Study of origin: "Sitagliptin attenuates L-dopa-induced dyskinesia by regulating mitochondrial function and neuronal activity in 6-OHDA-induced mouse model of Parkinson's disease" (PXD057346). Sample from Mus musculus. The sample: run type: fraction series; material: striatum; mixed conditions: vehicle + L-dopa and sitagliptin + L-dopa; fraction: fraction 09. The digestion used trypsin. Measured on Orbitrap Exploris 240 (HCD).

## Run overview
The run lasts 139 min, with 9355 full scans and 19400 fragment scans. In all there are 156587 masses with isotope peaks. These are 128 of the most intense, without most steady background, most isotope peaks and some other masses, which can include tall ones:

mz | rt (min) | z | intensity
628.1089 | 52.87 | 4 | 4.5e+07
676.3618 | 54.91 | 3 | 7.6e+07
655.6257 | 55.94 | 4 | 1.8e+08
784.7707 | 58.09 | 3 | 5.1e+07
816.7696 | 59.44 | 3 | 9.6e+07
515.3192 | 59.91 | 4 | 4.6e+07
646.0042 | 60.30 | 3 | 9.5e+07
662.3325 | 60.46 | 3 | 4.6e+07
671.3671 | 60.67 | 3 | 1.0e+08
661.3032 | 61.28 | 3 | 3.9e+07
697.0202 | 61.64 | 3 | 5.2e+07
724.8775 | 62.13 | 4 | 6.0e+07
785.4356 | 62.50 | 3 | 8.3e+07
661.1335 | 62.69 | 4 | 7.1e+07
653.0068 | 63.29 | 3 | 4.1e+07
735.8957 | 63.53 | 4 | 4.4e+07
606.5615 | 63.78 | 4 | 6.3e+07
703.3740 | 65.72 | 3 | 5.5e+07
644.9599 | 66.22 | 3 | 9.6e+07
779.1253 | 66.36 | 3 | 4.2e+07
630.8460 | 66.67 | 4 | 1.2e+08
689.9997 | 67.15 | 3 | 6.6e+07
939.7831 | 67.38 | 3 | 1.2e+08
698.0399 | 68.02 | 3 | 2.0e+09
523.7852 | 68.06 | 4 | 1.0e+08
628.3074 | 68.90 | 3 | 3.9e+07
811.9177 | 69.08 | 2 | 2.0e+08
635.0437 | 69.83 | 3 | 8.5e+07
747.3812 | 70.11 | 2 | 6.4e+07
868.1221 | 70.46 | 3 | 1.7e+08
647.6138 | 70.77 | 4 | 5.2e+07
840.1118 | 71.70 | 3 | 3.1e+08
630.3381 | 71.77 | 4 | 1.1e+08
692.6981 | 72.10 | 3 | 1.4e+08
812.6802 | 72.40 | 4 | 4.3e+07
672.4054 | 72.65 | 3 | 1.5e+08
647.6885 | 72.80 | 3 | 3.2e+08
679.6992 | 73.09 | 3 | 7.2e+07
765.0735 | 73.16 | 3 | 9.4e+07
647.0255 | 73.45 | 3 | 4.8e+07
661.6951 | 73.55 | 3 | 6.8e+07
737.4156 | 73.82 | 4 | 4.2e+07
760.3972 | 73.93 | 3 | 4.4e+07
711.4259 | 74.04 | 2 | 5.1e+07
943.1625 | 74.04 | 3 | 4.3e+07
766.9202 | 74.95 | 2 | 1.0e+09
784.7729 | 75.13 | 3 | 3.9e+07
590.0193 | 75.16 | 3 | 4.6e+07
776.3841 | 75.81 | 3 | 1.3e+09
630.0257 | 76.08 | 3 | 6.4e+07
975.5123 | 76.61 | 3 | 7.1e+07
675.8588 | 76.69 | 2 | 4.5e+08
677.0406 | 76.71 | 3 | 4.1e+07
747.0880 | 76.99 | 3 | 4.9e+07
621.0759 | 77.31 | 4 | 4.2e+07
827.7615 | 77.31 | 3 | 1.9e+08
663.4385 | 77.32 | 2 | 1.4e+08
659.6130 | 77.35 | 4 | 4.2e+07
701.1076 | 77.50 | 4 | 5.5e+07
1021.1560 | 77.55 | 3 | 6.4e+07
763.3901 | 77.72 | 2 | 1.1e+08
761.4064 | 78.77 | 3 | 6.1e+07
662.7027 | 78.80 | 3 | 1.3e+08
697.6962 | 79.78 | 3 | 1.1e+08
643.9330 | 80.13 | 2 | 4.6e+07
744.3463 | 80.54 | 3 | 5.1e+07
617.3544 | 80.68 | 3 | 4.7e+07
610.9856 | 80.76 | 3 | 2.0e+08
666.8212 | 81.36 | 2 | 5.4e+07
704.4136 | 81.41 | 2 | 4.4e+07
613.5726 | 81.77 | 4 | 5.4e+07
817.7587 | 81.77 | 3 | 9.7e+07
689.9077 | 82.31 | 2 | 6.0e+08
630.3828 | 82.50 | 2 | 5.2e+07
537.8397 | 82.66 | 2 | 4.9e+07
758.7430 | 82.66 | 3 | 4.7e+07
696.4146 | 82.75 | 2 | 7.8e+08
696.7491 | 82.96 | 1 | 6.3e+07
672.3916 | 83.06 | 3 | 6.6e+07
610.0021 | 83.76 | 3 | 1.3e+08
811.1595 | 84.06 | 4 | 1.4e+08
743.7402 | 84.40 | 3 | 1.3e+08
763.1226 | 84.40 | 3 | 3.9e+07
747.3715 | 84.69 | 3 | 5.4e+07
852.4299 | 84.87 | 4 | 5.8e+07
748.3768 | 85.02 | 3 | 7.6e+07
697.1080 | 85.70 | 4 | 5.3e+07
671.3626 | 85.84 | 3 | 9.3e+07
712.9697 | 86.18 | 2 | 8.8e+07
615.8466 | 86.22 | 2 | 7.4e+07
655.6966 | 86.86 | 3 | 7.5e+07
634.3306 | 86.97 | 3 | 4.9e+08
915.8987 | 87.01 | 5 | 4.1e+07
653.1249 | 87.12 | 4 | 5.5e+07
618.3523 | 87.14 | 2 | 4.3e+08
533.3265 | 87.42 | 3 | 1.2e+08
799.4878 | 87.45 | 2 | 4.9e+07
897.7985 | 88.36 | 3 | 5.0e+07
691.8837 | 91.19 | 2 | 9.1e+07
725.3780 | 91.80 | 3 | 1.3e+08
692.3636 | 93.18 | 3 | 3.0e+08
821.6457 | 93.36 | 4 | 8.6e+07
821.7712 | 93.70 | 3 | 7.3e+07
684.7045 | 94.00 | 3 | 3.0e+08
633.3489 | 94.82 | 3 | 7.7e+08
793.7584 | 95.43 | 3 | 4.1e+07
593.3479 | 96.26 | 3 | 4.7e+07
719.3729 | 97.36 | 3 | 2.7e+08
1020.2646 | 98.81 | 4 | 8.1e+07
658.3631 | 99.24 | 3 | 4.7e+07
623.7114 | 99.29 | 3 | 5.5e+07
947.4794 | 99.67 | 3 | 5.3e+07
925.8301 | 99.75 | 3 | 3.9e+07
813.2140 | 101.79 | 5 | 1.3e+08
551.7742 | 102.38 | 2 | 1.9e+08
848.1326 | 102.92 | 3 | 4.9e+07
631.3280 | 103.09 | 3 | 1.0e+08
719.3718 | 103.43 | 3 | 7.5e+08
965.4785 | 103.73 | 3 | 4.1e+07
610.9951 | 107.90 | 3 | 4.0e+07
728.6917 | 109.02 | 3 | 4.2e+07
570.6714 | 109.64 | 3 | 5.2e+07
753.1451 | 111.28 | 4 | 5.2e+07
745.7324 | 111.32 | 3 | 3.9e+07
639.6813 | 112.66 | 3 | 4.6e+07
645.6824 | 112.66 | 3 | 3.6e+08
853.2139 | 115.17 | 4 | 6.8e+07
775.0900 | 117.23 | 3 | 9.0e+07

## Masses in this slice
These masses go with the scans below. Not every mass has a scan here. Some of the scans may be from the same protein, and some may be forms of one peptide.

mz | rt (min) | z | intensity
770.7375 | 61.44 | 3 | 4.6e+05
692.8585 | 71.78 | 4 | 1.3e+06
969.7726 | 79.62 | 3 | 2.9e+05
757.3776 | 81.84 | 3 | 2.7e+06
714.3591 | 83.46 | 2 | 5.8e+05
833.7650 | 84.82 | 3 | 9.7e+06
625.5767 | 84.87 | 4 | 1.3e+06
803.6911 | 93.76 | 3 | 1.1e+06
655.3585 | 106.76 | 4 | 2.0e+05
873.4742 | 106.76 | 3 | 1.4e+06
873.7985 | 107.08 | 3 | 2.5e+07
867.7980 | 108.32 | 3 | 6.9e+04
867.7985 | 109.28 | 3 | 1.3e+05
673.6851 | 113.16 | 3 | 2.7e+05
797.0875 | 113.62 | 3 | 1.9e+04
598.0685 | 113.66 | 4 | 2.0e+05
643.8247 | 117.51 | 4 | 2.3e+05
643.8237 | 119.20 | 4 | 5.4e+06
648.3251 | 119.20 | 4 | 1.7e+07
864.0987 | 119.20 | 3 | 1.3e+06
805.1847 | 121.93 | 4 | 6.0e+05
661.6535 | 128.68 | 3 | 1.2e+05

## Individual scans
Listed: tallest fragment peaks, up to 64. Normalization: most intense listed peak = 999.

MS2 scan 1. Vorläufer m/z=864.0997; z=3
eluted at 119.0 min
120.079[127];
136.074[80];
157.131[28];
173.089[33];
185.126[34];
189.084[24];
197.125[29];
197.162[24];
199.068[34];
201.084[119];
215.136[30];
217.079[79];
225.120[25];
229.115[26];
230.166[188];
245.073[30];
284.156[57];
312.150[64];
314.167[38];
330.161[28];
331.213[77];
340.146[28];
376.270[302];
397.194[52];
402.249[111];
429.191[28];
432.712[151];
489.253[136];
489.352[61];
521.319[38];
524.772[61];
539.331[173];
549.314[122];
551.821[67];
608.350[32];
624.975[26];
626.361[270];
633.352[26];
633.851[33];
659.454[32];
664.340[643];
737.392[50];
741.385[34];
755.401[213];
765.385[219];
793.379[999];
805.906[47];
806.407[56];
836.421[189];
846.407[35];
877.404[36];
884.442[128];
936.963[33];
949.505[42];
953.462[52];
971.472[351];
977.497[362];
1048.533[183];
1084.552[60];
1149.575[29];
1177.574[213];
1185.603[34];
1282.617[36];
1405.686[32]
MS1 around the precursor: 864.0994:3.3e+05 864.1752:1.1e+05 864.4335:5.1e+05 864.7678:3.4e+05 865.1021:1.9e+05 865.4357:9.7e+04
Annotation:
y1	376.270
y2	539.331
y3	626.361
y4	755.401
y5	884.442
y6	971.472
y7	1084.552
y8	1185.603
b1	331.213
b2	402.249
b3	549.314
b4	664.340
b5	793.379
b7	977.497
b8	1048.533
b9	1177.574
b11	1405.686
y3-H2O	608.350
y4-H2O	737.392
y6-H2O	953.462
y9-H2O	1282.617
b6-H2O	846.407
a3	521.319
a5	765.385
a7	949.505
a9	1149.575
internal AI-CO	157.131
internal EA-CO	173.089
internal AI	185.126
internal DT-CO	189.084
internal TL-H2O	197.125
internal DT-H2O	199.068
internal EA	201.084
internal TL	215.136
internal DT	217.079
internal LD	229.115
internal DE	245.073
internal LDT-H2O	312.150
internal EAI	314.167
internal LDT	330.161
internal DEAI	429.191
immonium F	120.079
immonium Y	136.074
whole tag	230.166
Putative peptide: [TMT6plex]-TAFDEAIAELDTLSEESYK[TMT6plex] - confident, 99%
Protein: 14-3-3 protein zeta/delta (Ywhaz, P63101)

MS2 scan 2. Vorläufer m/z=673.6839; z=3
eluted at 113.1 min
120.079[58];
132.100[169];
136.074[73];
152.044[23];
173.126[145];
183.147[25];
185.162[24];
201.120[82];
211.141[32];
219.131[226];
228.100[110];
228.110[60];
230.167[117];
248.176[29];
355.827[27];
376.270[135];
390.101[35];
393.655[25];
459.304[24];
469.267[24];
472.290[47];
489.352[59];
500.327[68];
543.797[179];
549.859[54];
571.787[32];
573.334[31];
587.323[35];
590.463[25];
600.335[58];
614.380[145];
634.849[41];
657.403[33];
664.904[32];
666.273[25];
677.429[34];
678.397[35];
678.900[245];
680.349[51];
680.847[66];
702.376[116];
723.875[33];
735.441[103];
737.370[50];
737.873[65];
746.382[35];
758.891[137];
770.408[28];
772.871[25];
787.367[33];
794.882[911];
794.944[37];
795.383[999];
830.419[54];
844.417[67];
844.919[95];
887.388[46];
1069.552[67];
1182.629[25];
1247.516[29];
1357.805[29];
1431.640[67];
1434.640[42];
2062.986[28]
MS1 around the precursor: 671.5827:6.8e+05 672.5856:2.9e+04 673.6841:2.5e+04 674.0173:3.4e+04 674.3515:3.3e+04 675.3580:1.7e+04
Annotation:
y1	132.100
y2	219.131
b2	472.290
b3	573.334
b4	702.376
b7++	543.797
b8++	600.335
b9++	680.349
b10++	737.370
b11++	794.882
b12++	844.417
y2-H2O	201.120
b7-NH3	1069.552
b8-NH3	1182.629
internal C[Carbamidomethyl]ND	390.101
whole tag	230.167
b9++ isotope	680.847
b10++ isotope	737.873
b11++ isotope	795.383
b12++ isotope	844.919
Putative peptide: [TMT6plex]-IETELRDIC[Carbamidomethyl]NDVLSL - confident, 99%
Protein: 14-3-3 protein zeta/delta (Ywhaz, P63101)

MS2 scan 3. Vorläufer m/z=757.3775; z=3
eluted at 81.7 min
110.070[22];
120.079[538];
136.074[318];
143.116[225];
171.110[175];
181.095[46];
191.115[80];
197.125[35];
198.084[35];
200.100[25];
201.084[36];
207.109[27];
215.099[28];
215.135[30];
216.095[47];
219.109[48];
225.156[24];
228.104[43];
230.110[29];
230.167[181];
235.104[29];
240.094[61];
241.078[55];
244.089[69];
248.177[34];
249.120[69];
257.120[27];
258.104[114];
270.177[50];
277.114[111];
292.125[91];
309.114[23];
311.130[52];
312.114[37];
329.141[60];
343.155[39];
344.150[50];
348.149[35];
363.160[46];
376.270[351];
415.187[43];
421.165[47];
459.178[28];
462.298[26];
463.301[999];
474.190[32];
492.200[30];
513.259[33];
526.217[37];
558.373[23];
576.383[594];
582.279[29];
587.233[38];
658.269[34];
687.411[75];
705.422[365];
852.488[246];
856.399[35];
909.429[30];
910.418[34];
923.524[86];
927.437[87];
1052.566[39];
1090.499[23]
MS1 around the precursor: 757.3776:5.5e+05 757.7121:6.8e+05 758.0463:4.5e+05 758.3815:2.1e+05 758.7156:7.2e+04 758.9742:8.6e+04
Annotation:
y1	376.270
y2	463.301
y3	576.383
y4	705.422
y5	852.488
y6	923.524
y7	1052.566
b2	171.110
b3	270.177
b5	513.259
b8	856.399
b9	927.437
b10	1090.499
y3-H2O	558.373
y4-H2O	687.411
b6-H2O	582.279
b9-H2O	909.429
b9-NH3	910.418
a2	143.116
internal AF-CO	191.115
internal QS-H2O	198.084
internal QA	200.100
internal EA	201.084
internal AY-CO	207.109
internal VD	215.099
internal QS	216.095
internal AF	219.109
internal QE-CO	230.110
internal AY	235.104
internal QE-H2O	240.094
internal DQ	244.089
internal FE-CO	249.120
internal QQ	257.120
internal QE	258.104
internal FE	277.114
internal YQ	292.125
internal QEA-H2O	311.130
internal QEA	329.141
internal VDQ	343.155
internal QSQ	344.150
internal EAF	348.149
internal QAY	363.160
internal SQQA	415.187
internal YQE	421.165
internal DQSQ	459.178
internal AYQE	492.200
immonium F	120.079
immonium Y	136.074
whole tag	230.167
Putative peptide: GIVDQSQQAYQEAFEISK[TMT6plex] - confident, 99%
Protein: 14-3-3 protein zeta/delta (Ywhaz, P63101)

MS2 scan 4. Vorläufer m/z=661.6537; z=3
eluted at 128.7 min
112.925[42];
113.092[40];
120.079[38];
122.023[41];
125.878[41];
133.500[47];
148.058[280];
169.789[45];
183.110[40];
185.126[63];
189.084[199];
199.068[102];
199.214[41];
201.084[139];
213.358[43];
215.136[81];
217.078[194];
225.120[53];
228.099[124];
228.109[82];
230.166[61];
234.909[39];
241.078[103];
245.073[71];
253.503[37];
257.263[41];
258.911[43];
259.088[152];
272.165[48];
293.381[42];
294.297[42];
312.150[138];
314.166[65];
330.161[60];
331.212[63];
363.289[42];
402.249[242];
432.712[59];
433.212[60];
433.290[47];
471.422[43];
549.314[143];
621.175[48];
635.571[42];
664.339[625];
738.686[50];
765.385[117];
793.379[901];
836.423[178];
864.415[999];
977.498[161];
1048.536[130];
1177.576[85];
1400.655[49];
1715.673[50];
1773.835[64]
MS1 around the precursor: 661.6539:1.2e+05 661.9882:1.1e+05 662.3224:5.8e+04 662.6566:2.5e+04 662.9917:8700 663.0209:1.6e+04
Relative to scan 1, the neutral mass is about 607.34 Da lighter. Recurring here: scan 1's b1, b2, b3, b4, b5, b7, b8 and b9. Moved by the same mass: scan 1's y4 to 148.058 (y1 here).
Annotation:
y1	148.058
b1	331.212
b2	402.249
b3	549.314
b4	664.339
b5	793.379
b6	864.415
b7	977.498
b8	1048.536
b9	1177.576
y2-H2O	259.088
a5	765.385
a6	836.423
internal AI	185.126
internal DT-CO	189.084
internal DT-H2O	199.068
internal EA	201.084
internal TL	215.136
internal DT	217.078
internal DE	245.073
internal LDT-H2O	312.150
internal EAI	314.166
internal LDT	330.161
immonium F	120.079
whole tag	230.166
Putative peptide: [TMT6plex]-TAFDEAIAELDTLSEE - confident, 99%
Protein: 14-3-3 protein zeta/delta (Ywhaz, P63101)

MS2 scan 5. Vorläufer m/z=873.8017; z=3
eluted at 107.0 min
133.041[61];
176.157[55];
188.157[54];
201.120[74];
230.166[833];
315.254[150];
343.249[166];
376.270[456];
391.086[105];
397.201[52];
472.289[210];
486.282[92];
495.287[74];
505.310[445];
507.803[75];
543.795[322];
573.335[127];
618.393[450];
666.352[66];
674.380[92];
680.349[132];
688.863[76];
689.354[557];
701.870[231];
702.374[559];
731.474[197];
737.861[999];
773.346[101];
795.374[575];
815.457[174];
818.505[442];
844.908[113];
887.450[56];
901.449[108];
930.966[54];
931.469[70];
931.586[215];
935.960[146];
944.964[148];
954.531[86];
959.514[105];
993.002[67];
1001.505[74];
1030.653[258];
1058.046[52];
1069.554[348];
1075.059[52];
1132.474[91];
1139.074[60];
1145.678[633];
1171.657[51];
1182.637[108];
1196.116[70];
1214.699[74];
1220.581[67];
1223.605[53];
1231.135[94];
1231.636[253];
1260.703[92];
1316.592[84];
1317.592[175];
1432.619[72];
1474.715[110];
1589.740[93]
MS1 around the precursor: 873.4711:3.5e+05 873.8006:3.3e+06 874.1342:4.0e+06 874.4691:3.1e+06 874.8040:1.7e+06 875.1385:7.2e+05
Relative to scan 2, this peptide measures about 600.35 Da heavier. Recurring here: scan 2's b2, b3, b4, b7++ and b9++.
Annotation:
y1	376.270
y2	505.310
y3	618.393
y4	731.474
y5	818.505
y6	931.586
y7	1030.653
y8	1145.678
y9	1260.703
y14++	959.514
y17++	1139.074
b1	343.249
b2	472.289
b3	573.335
b4	702.374
b5	815.457
b6++	486.282
b7++	543.795
b9++	680.349
b10	1474.715
b10++	737.861
b11	1589.740
b11++	795.374
b12++	844.908
b13++	901.449
b14++	944.964
b15++	1001.505
b16++	1058.046
y10-H2O++	701.870
b6-NH3	954.531
b7-NH3	1069.554
b8-NH3	1182.637
b14-H2O++	935.960
a1	315.254
a4	674.380
internal LS	201.120
internal C[Carbamidomethyl]N[Deamidated]D	391.086
immonium C(cam)	133.041
whole tag	230.166
Putative peptide: [TMT6plex]-IETELRDIC[Carbamidomethyl]N[Deamidated]DVLSLLEK[TMT6plex] - confident, 99%
Protein: 14-3-3 protein zeta/delta (Ywhaz, P63101)

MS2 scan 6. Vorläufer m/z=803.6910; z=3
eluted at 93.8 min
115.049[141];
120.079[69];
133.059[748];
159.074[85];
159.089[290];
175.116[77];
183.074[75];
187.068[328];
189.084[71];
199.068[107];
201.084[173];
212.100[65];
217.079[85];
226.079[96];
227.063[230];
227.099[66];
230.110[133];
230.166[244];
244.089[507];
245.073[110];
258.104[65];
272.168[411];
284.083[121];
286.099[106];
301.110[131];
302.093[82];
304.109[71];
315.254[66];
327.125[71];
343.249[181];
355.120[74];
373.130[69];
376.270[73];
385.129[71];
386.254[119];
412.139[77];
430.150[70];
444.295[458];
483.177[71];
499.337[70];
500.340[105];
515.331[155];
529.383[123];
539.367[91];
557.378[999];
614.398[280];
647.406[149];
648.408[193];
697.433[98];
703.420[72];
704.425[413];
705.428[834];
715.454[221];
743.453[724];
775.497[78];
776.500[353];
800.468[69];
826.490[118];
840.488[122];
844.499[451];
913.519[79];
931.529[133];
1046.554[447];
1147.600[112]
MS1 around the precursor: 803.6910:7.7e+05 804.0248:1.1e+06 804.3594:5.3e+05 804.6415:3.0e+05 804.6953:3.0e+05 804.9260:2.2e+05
Annotation:
y1	133.059
b1	343.249
b2	444.295
b3	557.378
b4	743.453
b5	844.499
b6	931.529
b7	1046.554
b8	1147.600
y1-H2O	115.049
y2-H2O	244.089
y2-NH3	245.073
y3-H2O	301.110
y3-NH3	302.093
b3-H2O	539.367
b5-H2O	826.490
b6-H2O	913.519
a1	315.254
a3	529.383
a4	715.454
internal GE-CO	159.074
internal EA-H2O	183.074
internal GE	187.068
internal TS	189.084
internal DT-H2O	199.068
internal EA	201.084
internal TQ-H2O	212.100
internal DT	217.079
internal TQ	230.110
internal EAG	258.104
internal TSD-H2O	286.099
internal TSD	304.109
internal GDEA	373.130
internal QGDE	430.150
immonium W	159.089
whole tag	230.166
Putative peptide: [TMT6plex]-LTLWTSDTQGDEAEAGEGGEN - probable, 90%
Protein: 14-3-3 protein zeta/delta (Ywhaz, P63101)

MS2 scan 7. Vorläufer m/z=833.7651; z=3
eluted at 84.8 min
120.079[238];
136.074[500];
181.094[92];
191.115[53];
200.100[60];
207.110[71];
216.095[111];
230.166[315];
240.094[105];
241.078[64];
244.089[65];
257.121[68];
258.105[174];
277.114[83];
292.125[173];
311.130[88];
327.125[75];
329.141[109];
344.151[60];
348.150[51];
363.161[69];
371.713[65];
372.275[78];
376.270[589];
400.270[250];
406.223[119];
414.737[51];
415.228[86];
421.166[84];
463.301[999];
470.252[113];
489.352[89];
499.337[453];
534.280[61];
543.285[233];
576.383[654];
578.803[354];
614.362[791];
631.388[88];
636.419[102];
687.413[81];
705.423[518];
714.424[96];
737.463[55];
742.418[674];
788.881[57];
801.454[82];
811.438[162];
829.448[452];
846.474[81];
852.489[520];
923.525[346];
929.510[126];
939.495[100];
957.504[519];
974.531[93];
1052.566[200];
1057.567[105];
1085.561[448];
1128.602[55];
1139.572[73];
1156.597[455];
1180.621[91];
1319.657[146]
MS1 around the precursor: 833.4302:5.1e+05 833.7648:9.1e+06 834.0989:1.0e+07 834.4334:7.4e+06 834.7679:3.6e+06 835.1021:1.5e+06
Compared with scan 3, this peptide measures about 229.16 Da heavier. Recurring here: that scan's y1, y2, y3, y4, y5, y6 and y7. Moved by the same mass: scan 3's b2 to 400.270, b3 to 499.337, b5 to 742.418, b8 to 1085.561, b9 to 1156.597.
Annotation:
y1	376.270
y2	463.301
y3	576.383
y4	705.423
y5	852.489
y6	923.525
y7	1052.566
y8	1180.621
b2	400.270
b3	499.337
b4	614.362
b5	742.418
b6	829.448
b7	957.504
b8	1085.561
b9	1156.597
b10	1319.657
y4-H2O	687.413
b6-H2O	811.438
b7-H2O	939.495
b9-NH3	1139.572
a2	372.275
a5	714.424
a6	801.454
a7	929.510
a8	1057.567
a9	1128.602
internal QA	200.100
internal QS	216.095
internal QE-H2O	240.094
internal DQ	244.089
internal QQ	257.121
internal QE	258.105
internal FE	277.114
internal YQ	292.125
internal QEA-H2O	311.130
internal QEA	329.141
internal QSQ	344.151
internal EAF	348.150
internal QAY	363.161
internal YQE	421.166
immonium F	120.079
immonium Y	136.074
whole tag	230.166
Putative peptide: [TMT6plex]-GIVDQSQQAYQEAFEISK[TMT6plex] - confident, 99%
Protein: 14-3-3 protein zeta/delta (Ywhaz, P63101)

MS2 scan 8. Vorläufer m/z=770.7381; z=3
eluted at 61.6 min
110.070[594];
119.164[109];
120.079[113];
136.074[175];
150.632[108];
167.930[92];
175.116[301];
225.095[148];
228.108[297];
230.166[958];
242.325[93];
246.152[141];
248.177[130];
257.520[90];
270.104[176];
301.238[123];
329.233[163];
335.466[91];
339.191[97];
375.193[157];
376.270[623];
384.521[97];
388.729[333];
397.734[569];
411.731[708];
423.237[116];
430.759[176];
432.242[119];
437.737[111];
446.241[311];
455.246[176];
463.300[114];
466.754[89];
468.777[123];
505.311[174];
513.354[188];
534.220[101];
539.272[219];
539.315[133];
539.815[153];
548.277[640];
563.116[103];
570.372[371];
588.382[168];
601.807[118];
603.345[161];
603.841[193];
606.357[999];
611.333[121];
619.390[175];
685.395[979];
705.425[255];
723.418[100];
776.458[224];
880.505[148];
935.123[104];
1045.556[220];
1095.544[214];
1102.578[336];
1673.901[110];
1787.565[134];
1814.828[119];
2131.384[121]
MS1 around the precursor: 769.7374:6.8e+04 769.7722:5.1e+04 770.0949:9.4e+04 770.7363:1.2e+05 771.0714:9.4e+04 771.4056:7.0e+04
Annotation:
y1	376.270
y2	505.311
y3	606.357
y4	705.425
y5	776.458
y5++	388.729
y8	1045.556
y9	1102.578
b1	329.233
b3	513.354
b4	570.372
b5	685.395
b6++	411.731
b7++	455.246
b9	1095.544
b9++	548.277
y6-NH3++	437.737
b7-H2O++	446.241
b9-H2O++	539.272
a1	301.238
internal HS	225.095
internal PGD	270.104
immonium H	110.070
whole tag	230.166
Putative peptide: [TMT6plex]-VALGN[Deamidated]HSADLGPGDAVTEK[TMT6plex] - confident, 99%
Protein: Lysosomal-trafficking regulator (Lyst, P97412)

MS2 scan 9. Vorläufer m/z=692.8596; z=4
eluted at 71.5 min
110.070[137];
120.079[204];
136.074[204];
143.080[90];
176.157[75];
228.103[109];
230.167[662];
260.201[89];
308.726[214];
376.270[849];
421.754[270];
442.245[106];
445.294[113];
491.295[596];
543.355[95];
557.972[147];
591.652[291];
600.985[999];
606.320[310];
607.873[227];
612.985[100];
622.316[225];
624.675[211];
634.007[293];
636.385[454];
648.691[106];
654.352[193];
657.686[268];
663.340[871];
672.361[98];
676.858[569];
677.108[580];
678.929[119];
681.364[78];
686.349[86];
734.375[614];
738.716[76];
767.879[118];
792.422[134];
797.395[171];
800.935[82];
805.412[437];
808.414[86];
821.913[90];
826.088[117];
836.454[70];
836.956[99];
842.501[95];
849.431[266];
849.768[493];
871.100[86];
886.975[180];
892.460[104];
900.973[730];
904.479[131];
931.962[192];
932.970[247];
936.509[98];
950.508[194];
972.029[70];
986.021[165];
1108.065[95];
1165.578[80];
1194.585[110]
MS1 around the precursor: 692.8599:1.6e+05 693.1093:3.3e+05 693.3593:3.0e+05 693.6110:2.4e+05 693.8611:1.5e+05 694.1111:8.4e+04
Annotation:
y1	376.270
y2	491.295
y3	606.320
y4	663.340
y5	734.375
y6	805.412
y7	904.479
y14++	931.962
b11++	932.970
b11+++	622.316
b4-CH4SO	842.501
b7-NH3++	686.349
b8-NH3++	767.879
precursor-CH4SO++++	676.858
immonium Y	136.074
whole tag	230.167
precursor-CH4SO++++ isotope	677.108
Putative peptide: [TMT6plex]-M[Oxidation]K[TMT6plex]GDYYRYLAEVAAGDDK[TMT6plex] - probable, 90%
Protein: 14-3-3 protein zeta/delta (Ywhaz, P63101)

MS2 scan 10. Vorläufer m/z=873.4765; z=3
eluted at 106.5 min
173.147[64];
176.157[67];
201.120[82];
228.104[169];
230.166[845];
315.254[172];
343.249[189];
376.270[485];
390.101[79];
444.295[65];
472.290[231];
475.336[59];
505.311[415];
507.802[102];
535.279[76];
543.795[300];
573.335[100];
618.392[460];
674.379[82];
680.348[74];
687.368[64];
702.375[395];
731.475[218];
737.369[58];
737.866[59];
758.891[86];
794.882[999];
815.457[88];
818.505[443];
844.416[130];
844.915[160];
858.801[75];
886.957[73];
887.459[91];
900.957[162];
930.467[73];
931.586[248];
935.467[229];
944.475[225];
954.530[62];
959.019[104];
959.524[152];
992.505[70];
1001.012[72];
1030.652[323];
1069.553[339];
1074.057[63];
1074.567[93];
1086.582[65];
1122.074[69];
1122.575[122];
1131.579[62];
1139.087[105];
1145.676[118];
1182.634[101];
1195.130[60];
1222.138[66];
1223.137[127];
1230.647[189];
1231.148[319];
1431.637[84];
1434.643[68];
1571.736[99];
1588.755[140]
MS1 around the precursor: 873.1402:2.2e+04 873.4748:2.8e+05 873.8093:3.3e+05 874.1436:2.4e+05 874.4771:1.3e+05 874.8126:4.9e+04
Compared with scan 5, this peptide measures about 0.98 Da lighter. Recurring here: that scan's y1, y2, y3, y4, y5, y6, y7 and y8. Shifted by that mass, divided by the ion's charge: that scan's b10++ to 737.369, b11 to 1588.755, b11++ to 794.882, b12++ to 844.416, b13++ to 900.957.
Annotation:
y1	376.270
y2	505.311
y3	618.392
y4	731.475
y5	818.505
y6	931.586
y7	1030.652
y8	1145.676
y14++	959.019
y16++	1074.057
b1	343.249
b2	472.290
b3	573.335
b4	702.375
b5	815.457
b7	1086.582
b7++	543.795
b9++	680.348
b10++	737.369
b11	1588.755
b11++	794.882
b12++	844.416
b13++	900.957
b14++	944.475
b15++	1001.012
b17++	1122.074
b6-NH3	954.530
b7-NH3	1069.553
b7-NH3++	535.279
b8-NH3	1182.634
b11-NH3	1571.736
b14-H2O++	935.467
b15-NH3++	992.505
a1	315.254
a2	444.295
a4	674.379
internal LS	201.120
internal C[Carbamidomethyl]ND	390.101
whole tag	230.166
b10++ isotope	737.866
b12++ isotope	844.915
y14++ isotope	959.524
y16++ isotope	1074.567
b17++ isotope	1122.575
Putative peptide: [TMT6plex]-IETELRDIC[Carbamidomethyl]NDVLSLLEK[TMT6plex] - confident, 99%
Protein: 14-3-3 protein zeta/delta (Ywhaz, P63101)

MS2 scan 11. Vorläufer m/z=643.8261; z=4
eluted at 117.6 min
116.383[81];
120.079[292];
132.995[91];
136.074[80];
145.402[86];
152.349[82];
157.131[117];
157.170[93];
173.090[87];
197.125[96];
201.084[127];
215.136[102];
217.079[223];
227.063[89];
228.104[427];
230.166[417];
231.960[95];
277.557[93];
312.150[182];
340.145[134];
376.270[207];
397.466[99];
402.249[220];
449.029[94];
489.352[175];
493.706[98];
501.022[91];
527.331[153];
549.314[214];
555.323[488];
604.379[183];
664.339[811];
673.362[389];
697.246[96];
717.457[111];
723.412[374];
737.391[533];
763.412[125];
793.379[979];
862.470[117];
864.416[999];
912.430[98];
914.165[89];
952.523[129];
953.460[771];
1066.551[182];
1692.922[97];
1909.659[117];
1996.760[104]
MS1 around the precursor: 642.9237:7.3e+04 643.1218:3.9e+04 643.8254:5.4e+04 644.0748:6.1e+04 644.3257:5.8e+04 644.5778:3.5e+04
Compared with scan 1, the neutral mass is about 18.00 Da lighter. The peaks in common include scan 1's b2, b3, b4, b5 and y1. Shifted by that mass: that scan's y4 to 737.391, y6 to 953.460, y7 to 1066.551.
Annotation:
y1	376.270
y4	737.391
y6	953.460
y7	1066.551
b2	402.249
b3	549.314
b4	664.339
b5	793.379
b6	864.416
internal EA-CO	173.090
internal TL-H2O	197.125
internal EA	201.084
internal TL	215.136
internal DT	217.079
immonium F	120.079
immonium Y	136.074
whole tag	230.166
Putative peptide: [TMT6plex]-TAFDEAIAELDTLSEES[Dehydrated]YK[TMT6plex] - possible, 55% / [TMT6plex]-TAFDEAIAELDTLSEE[Dehydrated]SYK[TMT6plex] - unlikely, 20% / [TMT6plex]-TAFDEAIAELDTLS[Dehydrated]EESYK[TMT6plex] - unlikely, 10% / another sequence or form - unlikely, 15%
Same sequence; the site is what is uncertain.
Protein: 14-3-3 protein zeta/delta (Ywhaz, P63101)

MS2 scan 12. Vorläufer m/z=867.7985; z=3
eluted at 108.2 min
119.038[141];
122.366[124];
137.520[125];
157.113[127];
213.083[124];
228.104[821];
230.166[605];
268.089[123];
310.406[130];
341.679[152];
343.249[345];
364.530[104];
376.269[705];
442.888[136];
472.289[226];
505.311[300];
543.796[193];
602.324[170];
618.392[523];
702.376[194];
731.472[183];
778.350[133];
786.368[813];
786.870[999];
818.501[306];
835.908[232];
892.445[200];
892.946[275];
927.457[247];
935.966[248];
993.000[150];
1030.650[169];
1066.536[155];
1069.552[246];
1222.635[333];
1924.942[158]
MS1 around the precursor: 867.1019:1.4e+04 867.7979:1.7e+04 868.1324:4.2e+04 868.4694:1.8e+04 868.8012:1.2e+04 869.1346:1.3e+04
Compared with scan 10, the neutral mass is about 17.03 Da lighter. Recurring here: scan 10's b4, b7++, y1, y2, y3, y4, y5 and y7. Shifted by that mass, divided by the ion's charge: scan 10's b11++ to 786.368, b12++ to 835.908, b13++ to 892.445, b14++ to 935.966.
Annotation:
y1	376.269
y2	505.311
y3	618.392
y4	731.472
y5	818.501
y7	1030.650
b1	343.249
b2	472.289
b4	702.376
b7++	543.796
b11++	786.368
b12++	835.908
b13++	892.445
b14++	935.966
b7-NH3	1069.552
whole tag	230.166
b11++ isotope	786.870
b13++ isotope	892.946
Putative peptide: [TMT6plex]-IETELRDIC[Carbamidomethyl]N[Ammonia-loss]DVLSLLEK[TMT6plex] - likely, 70% / another sequence or form - unlikely, 30%
Protein: 14-3-3 protein zeta/delta (Ywhaz, P63101), if the peptide is right

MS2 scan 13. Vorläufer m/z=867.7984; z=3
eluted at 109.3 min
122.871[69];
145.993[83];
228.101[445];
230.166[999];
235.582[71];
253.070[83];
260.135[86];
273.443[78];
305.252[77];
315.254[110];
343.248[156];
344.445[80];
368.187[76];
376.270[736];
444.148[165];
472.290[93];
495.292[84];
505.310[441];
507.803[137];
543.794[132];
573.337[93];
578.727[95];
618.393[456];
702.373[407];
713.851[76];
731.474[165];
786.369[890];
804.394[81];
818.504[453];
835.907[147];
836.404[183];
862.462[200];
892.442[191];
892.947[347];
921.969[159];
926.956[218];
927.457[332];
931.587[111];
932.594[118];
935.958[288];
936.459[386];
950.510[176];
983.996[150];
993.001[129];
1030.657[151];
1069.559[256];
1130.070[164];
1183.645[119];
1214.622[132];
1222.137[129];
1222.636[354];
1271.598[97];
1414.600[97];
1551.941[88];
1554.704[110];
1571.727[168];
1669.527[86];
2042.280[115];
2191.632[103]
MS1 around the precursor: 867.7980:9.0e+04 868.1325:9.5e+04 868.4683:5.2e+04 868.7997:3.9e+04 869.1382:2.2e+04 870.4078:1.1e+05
Relative to scan 10, this peptide measures about 17.03 Da lighter. The peaks in common include scan 10's b7++, y1, y2, y3, y4, y5, y6 and y7. Moved by the same mass, divided by the ion's charge: scan 10's b11 to 1571.727, b11++ to 786.369, b12++ to 835.907, b13++ to 892.442, b14++ to 935.958.
Annotation:
y1	376.270
y2	505.310
y3	618.393
y4	731.474
y5	818.504
y6	931.587
y7	1030.657
y14++	950.510
y17++	1130.070
b1	343.248
b2	472.290
b3	573.337
b4	702.373
b7++	543.794
b11	1571.727
b11++	786.369
b12++	835.907
b13++	892.442
b14++	935.958
b7-NH3	1069.559
b11-NH3	1554.704
b14-H2O++	926.956
a1	315.254
whole tag	230.166
b12++ isotope	836.404
b13++ isotope	892.947
b14-H2O++ isotope	927.457
y6 isotope	932.594
b14++ isotope	936.459
Putative peptide: [TMT6plex]-IETELRDIC[Carbamidomethyl]N[Ammonia-loss]DVLSLLEK[TMT6plex] - likely, 70% / another sequence or form - unlikely, 30%
Protein: 14-3-3 protein zeta/delta (Ywhaz, P63101), if the peptide is right

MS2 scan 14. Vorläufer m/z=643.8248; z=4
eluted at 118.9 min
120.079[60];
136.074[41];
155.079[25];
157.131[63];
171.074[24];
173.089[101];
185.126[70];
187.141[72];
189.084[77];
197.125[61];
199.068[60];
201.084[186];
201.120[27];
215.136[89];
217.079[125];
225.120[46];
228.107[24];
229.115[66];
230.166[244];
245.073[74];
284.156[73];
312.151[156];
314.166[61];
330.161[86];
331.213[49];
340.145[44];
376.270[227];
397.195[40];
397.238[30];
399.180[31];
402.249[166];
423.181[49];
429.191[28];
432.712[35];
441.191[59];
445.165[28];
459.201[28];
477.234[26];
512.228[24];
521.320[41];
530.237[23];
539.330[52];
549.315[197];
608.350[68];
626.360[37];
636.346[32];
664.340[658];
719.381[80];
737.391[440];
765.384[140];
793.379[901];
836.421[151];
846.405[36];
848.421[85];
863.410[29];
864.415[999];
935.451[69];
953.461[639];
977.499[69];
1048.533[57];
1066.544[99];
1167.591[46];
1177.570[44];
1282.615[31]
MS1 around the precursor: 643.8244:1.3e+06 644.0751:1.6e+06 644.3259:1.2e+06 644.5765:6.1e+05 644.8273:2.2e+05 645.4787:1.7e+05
Against scan 1, the neutral mass is about 18.01 Da lighter. Recurring here: scan 1's b3, b4, b5, b7, b8, b9, y1 and y2. Moved by the same mass: scan 1's y3 to 608.350, y4 to 737.391, y6 to 953.461, y7 to 1066.544, y8 to 1167.591.
Annotation:
y1	376.270
y2	539.330
y3	608.350
y4	737.391
y6	953.461
y6++	477.234
y7	1066.544
y8	1167.591
y9	1282.615
b1	331.213
b2	402.249
b3	549.315
b4	664.340
b5	793.379
b6	864.415
b7	977.499
b8	1048.533
b9	1177.570
y4-H2O	719.381
y5-H2O	848.421
y6-H2O	935.451
b6-H2O	846.405
a3	521.320
a4	636.346
a5	765.384
a6	836.421
internal AI-CO	157.131
internal ES[Dehydrated]-CO	171.074
internal EA-CO	173.089
internal AI	185.126
internal TL-CO	187.141
internal DT-CO	189.084
internal TL-H2O	197.125
internal ES[Dehydrated]	199.068
internal EA	201.084
internal LS	201.120
internal TL	215.136
internal DT	217.079
internal LD	229.115
internal DE	245.073
internal LDT-H2O	312.151
internal EAI	314.166
internal LDT	330.161
internal DEAI	429.191
internal ELDT	459.201
immonium F	120.079
immonium Y	136.074
whole tag	230.166
Putative peptide: [TMT6plex]-TAFDEAIAELDTLSEES[Dehydrated]YK[TMT6plex] - possible, 60% / [TMT6plex]-TAFDEAIAELDTLSEE[Dehydrated]SYK[TMT6plex] - unlikely, 25%
Same sequence; the site is what is uncertain.
Protein: 14-3-3 protein zeta/delta (Ywhaz, P63101)

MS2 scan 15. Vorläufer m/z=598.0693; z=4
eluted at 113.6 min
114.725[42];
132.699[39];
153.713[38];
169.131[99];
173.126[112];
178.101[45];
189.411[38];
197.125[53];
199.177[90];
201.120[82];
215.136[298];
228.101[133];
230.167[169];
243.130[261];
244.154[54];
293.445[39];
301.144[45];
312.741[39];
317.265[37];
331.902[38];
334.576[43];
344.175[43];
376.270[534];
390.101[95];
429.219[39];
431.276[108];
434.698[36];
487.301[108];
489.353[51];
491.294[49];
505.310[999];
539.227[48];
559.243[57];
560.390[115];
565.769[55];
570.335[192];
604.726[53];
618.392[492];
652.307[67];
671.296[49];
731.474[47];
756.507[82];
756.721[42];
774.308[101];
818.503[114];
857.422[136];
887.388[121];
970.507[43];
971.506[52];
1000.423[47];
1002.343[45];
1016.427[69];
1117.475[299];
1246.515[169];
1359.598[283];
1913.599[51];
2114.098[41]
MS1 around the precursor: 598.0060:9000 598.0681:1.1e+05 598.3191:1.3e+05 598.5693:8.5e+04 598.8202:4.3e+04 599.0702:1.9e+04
Relative to scan 10, this peptide measures about 229.16 Da lighter. Recurring here: that scan's y1, y2, y3, y4 and y5. Shifted by that mass, divided by the ion's charge: scan 10's b2 to 243.130, b3 to 344.175, b7 to 857.422, b7++ to 429.219, b9++ to 565.769.
Annotation:
y1	376.270
y2	505.310
y3	618.392
y4	731.474
y5	818.503
b2	243.130
b3	344.175
b7	857.422
b7++	429.219
b8	970.507
b9++	565.769
b11	1359.598
y2-H2O	487.301
y2-H2O++	244.154
b11-H2O++	671.296
a2	215.136
internal LS-CO	173.126
internal LS	201.120
internal C[Carbamidomethyl]ND	390.101
whole tag	230.167
b8 isotope	971.506
Putative peptide: IETELRDIC[Carbamidomethyl]NDVLSLLEK[TMT6plex] - confident, 99%
Protein: 14-3-3 protein zeta/delta (Ywhaz, P63101)

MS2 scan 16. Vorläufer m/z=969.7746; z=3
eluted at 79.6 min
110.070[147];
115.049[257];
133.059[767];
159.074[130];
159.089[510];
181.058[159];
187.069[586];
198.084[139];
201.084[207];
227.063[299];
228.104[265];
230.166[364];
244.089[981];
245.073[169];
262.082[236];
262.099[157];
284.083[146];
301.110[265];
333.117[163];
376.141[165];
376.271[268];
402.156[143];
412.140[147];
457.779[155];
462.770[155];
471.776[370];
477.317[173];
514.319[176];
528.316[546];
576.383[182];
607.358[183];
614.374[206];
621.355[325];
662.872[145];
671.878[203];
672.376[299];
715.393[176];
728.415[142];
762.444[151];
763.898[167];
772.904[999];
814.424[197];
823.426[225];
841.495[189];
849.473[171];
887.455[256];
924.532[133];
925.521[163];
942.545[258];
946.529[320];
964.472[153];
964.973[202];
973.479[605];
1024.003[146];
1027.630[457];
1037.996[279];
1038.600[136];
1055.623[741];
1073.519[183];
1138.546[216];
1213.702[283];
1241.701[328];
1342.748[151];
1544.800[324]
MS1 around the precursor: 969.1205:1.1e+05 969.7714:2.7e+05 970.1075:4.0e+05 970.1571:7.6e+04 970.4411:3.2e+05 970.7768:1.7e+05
Compared with scan 6, the neutral mass is about 498.25 Da heavier. The peaks in common include scan 6's y1. Shifted by that mass: that scan's b1 to 841.495 (b5 here), b2 to 942.545 (b6 here), b3 to 1055.623 (b7 here), b4 to 1241.701 (b8 here), b5 to 1342.748 (b9 here).
Annotation:
y1	133.059
y2	262.099
y4	376.141
b3	614.374
b4	728.415
b5	841.495
b6	942.545
b6++	471.776
b7	1055.623
b7++	528.316
b8	1241.701
b8++	621.355
b9	1342.748
b9++	671.878
b10++	715.393
b11	1544.800
b11++	772.904
b12++	823.426
b13++	887.455
b15++	973.479
b16++	1037.996
b17++	1073.519
y1-H2O	115.049
y2-H2O	244.089
y2-NH3	245.073
y3-H2O	301.110
b6-H2O	924.532
b6-NH3	925.521
b6-H2O++	462.770
b7-NH3	1038.600
b9-H2O++	662.872
b11-H2O++	763.898
b12-H2O++	814.424
b15-H2O++	964.472
b15-NH3++	964.973
a7	1027.630
a8	1213.702
internal GE-CO	159.074
internal GE	187.069
internal EA	201.084
internal DTQG	402.156
immonium W	159.089
whole tag	230.166
b9++ isotope	672.376
Putative peptide: [TMT6plex]-LRDNLTLWTSDTQGDEAEAGEGGEN - confident, 99%
Protein: 14-3-3 protein zeta/delta (Ywhaz, P63101)

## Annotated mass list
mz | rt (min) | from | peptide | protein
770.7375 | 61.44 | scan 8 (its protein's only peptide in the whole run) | [TMT6plex]-VALGN[Deamidated]HSADLGPGDAVTEK[TMT6plex] | Lyst (rests on one peptide)
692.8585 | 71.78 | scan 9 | [TMT6plex]-M[Oxidation]K[TMT6plex]GDYYRYLAEVAAGDDK[TMT6plex] | Ywhaz
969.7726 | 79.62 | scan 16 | [TMT6plex]-LRDNLTLWTSDTQGDEAEAGEGGEN | Ywhaz
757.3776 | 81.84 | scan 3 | GIVDQSQQAYQEAFEISK[TMT6plex] | Ywhaz
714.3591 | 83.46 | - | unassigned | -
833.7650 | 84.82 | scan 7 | [TMT6plex]-GIVDQSQQAYQEAFEISK[TMT6plex] | Ywhaz
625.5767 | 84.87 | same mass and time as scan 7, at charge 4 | [TMT6plex]-GIVDQSQQAYQEAFEISK[TMT6plex] | Ywhaz
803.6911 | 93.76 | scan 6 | [TMT6plex]-LTLWTSDTQGDEAEAGEGGEN | Ywhaz
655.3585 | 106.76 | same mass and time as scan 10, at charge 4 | [TMT6plex]-IETELRDIC[Carbamidomethyl]NDVLSLLEK[TMT6plex] | Ywhaz
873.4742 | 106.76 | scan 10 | [TMT6plex]-IETELRDIC[Carbamidomethyl]NDVLSLLEK[TMT6plex] | Ywhaz
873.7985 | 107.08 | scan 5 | [TMT6plex]-IETELRDIC[Carbamidomethyl]N[Deamidated]DVLSLLEK[TMT6plex] | Ywhaz
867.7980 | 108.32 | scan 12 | [TMT6plex]-IETELRDIC[Carbamidomethyl]N[Ammonia-loss]DVLSLLEK[TMT6plex] (uncertain) | Ywhaz, if the peptide is right
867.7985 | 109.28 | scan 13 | [TMT6plex]-IETELRDIC[Carbamidomethyl]N[Ammonia-loss]DVLSLLEK[TMT6plex] (uncertain) | Ywhaz, if the peptide is right
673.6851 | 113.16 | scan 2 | [TMT6plex]-IETELRDIC[Carbamidomethyl]NDVLSL | Ywhaz
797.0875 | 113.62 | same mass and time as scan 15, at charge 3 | IETELRDIC[Carbamidomethyl]NDVLSLLEK[TMT6plex] | Ywhaz
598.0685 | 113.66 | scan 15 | IETELRDIC[Carbamidomethyl]NDVLSLLEK[TMT6plex] | Ywhaz
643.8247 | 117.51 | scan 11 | [TMT6plex]-TAFDEAIAELDTLSEES[Dehydrated]YK[TMT6plex] (site uncertain) | Ywhaz
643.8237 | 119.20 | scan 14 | [TMT6plex]-TAFDEAIAELDTLSEES[Dehydrated]YK[TMT6plex] (site uncertain) | Ywhaz
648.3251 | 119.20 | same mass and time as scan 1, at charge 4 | [TMT6plex]-TAFDEAIAELDTLSEESYK[TMT6plex] | Ywhaz
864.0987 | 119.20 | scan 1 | [TMT6plex]-TAFDEAIAELDTLSEESYK[TMT6plex] | Ywhaz
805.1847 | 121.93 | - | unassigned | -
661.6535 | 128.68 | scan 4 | [TMT6plex]-TAFDEAIAELDTLSEE | Ywhaz

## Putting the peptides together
- Scans 1, 2, 3, 4, 5, 6, 7, 9, 10, 11, 14, 15 and 16: 8 peptides of 14-3-3 protein zeta/delta (Ywhaz, P63101). These scans cover residues 86-103, 121-138, 140-157, 194-212 and 221-245 of its 245 residues. Scans 12 and 13 may belong here too.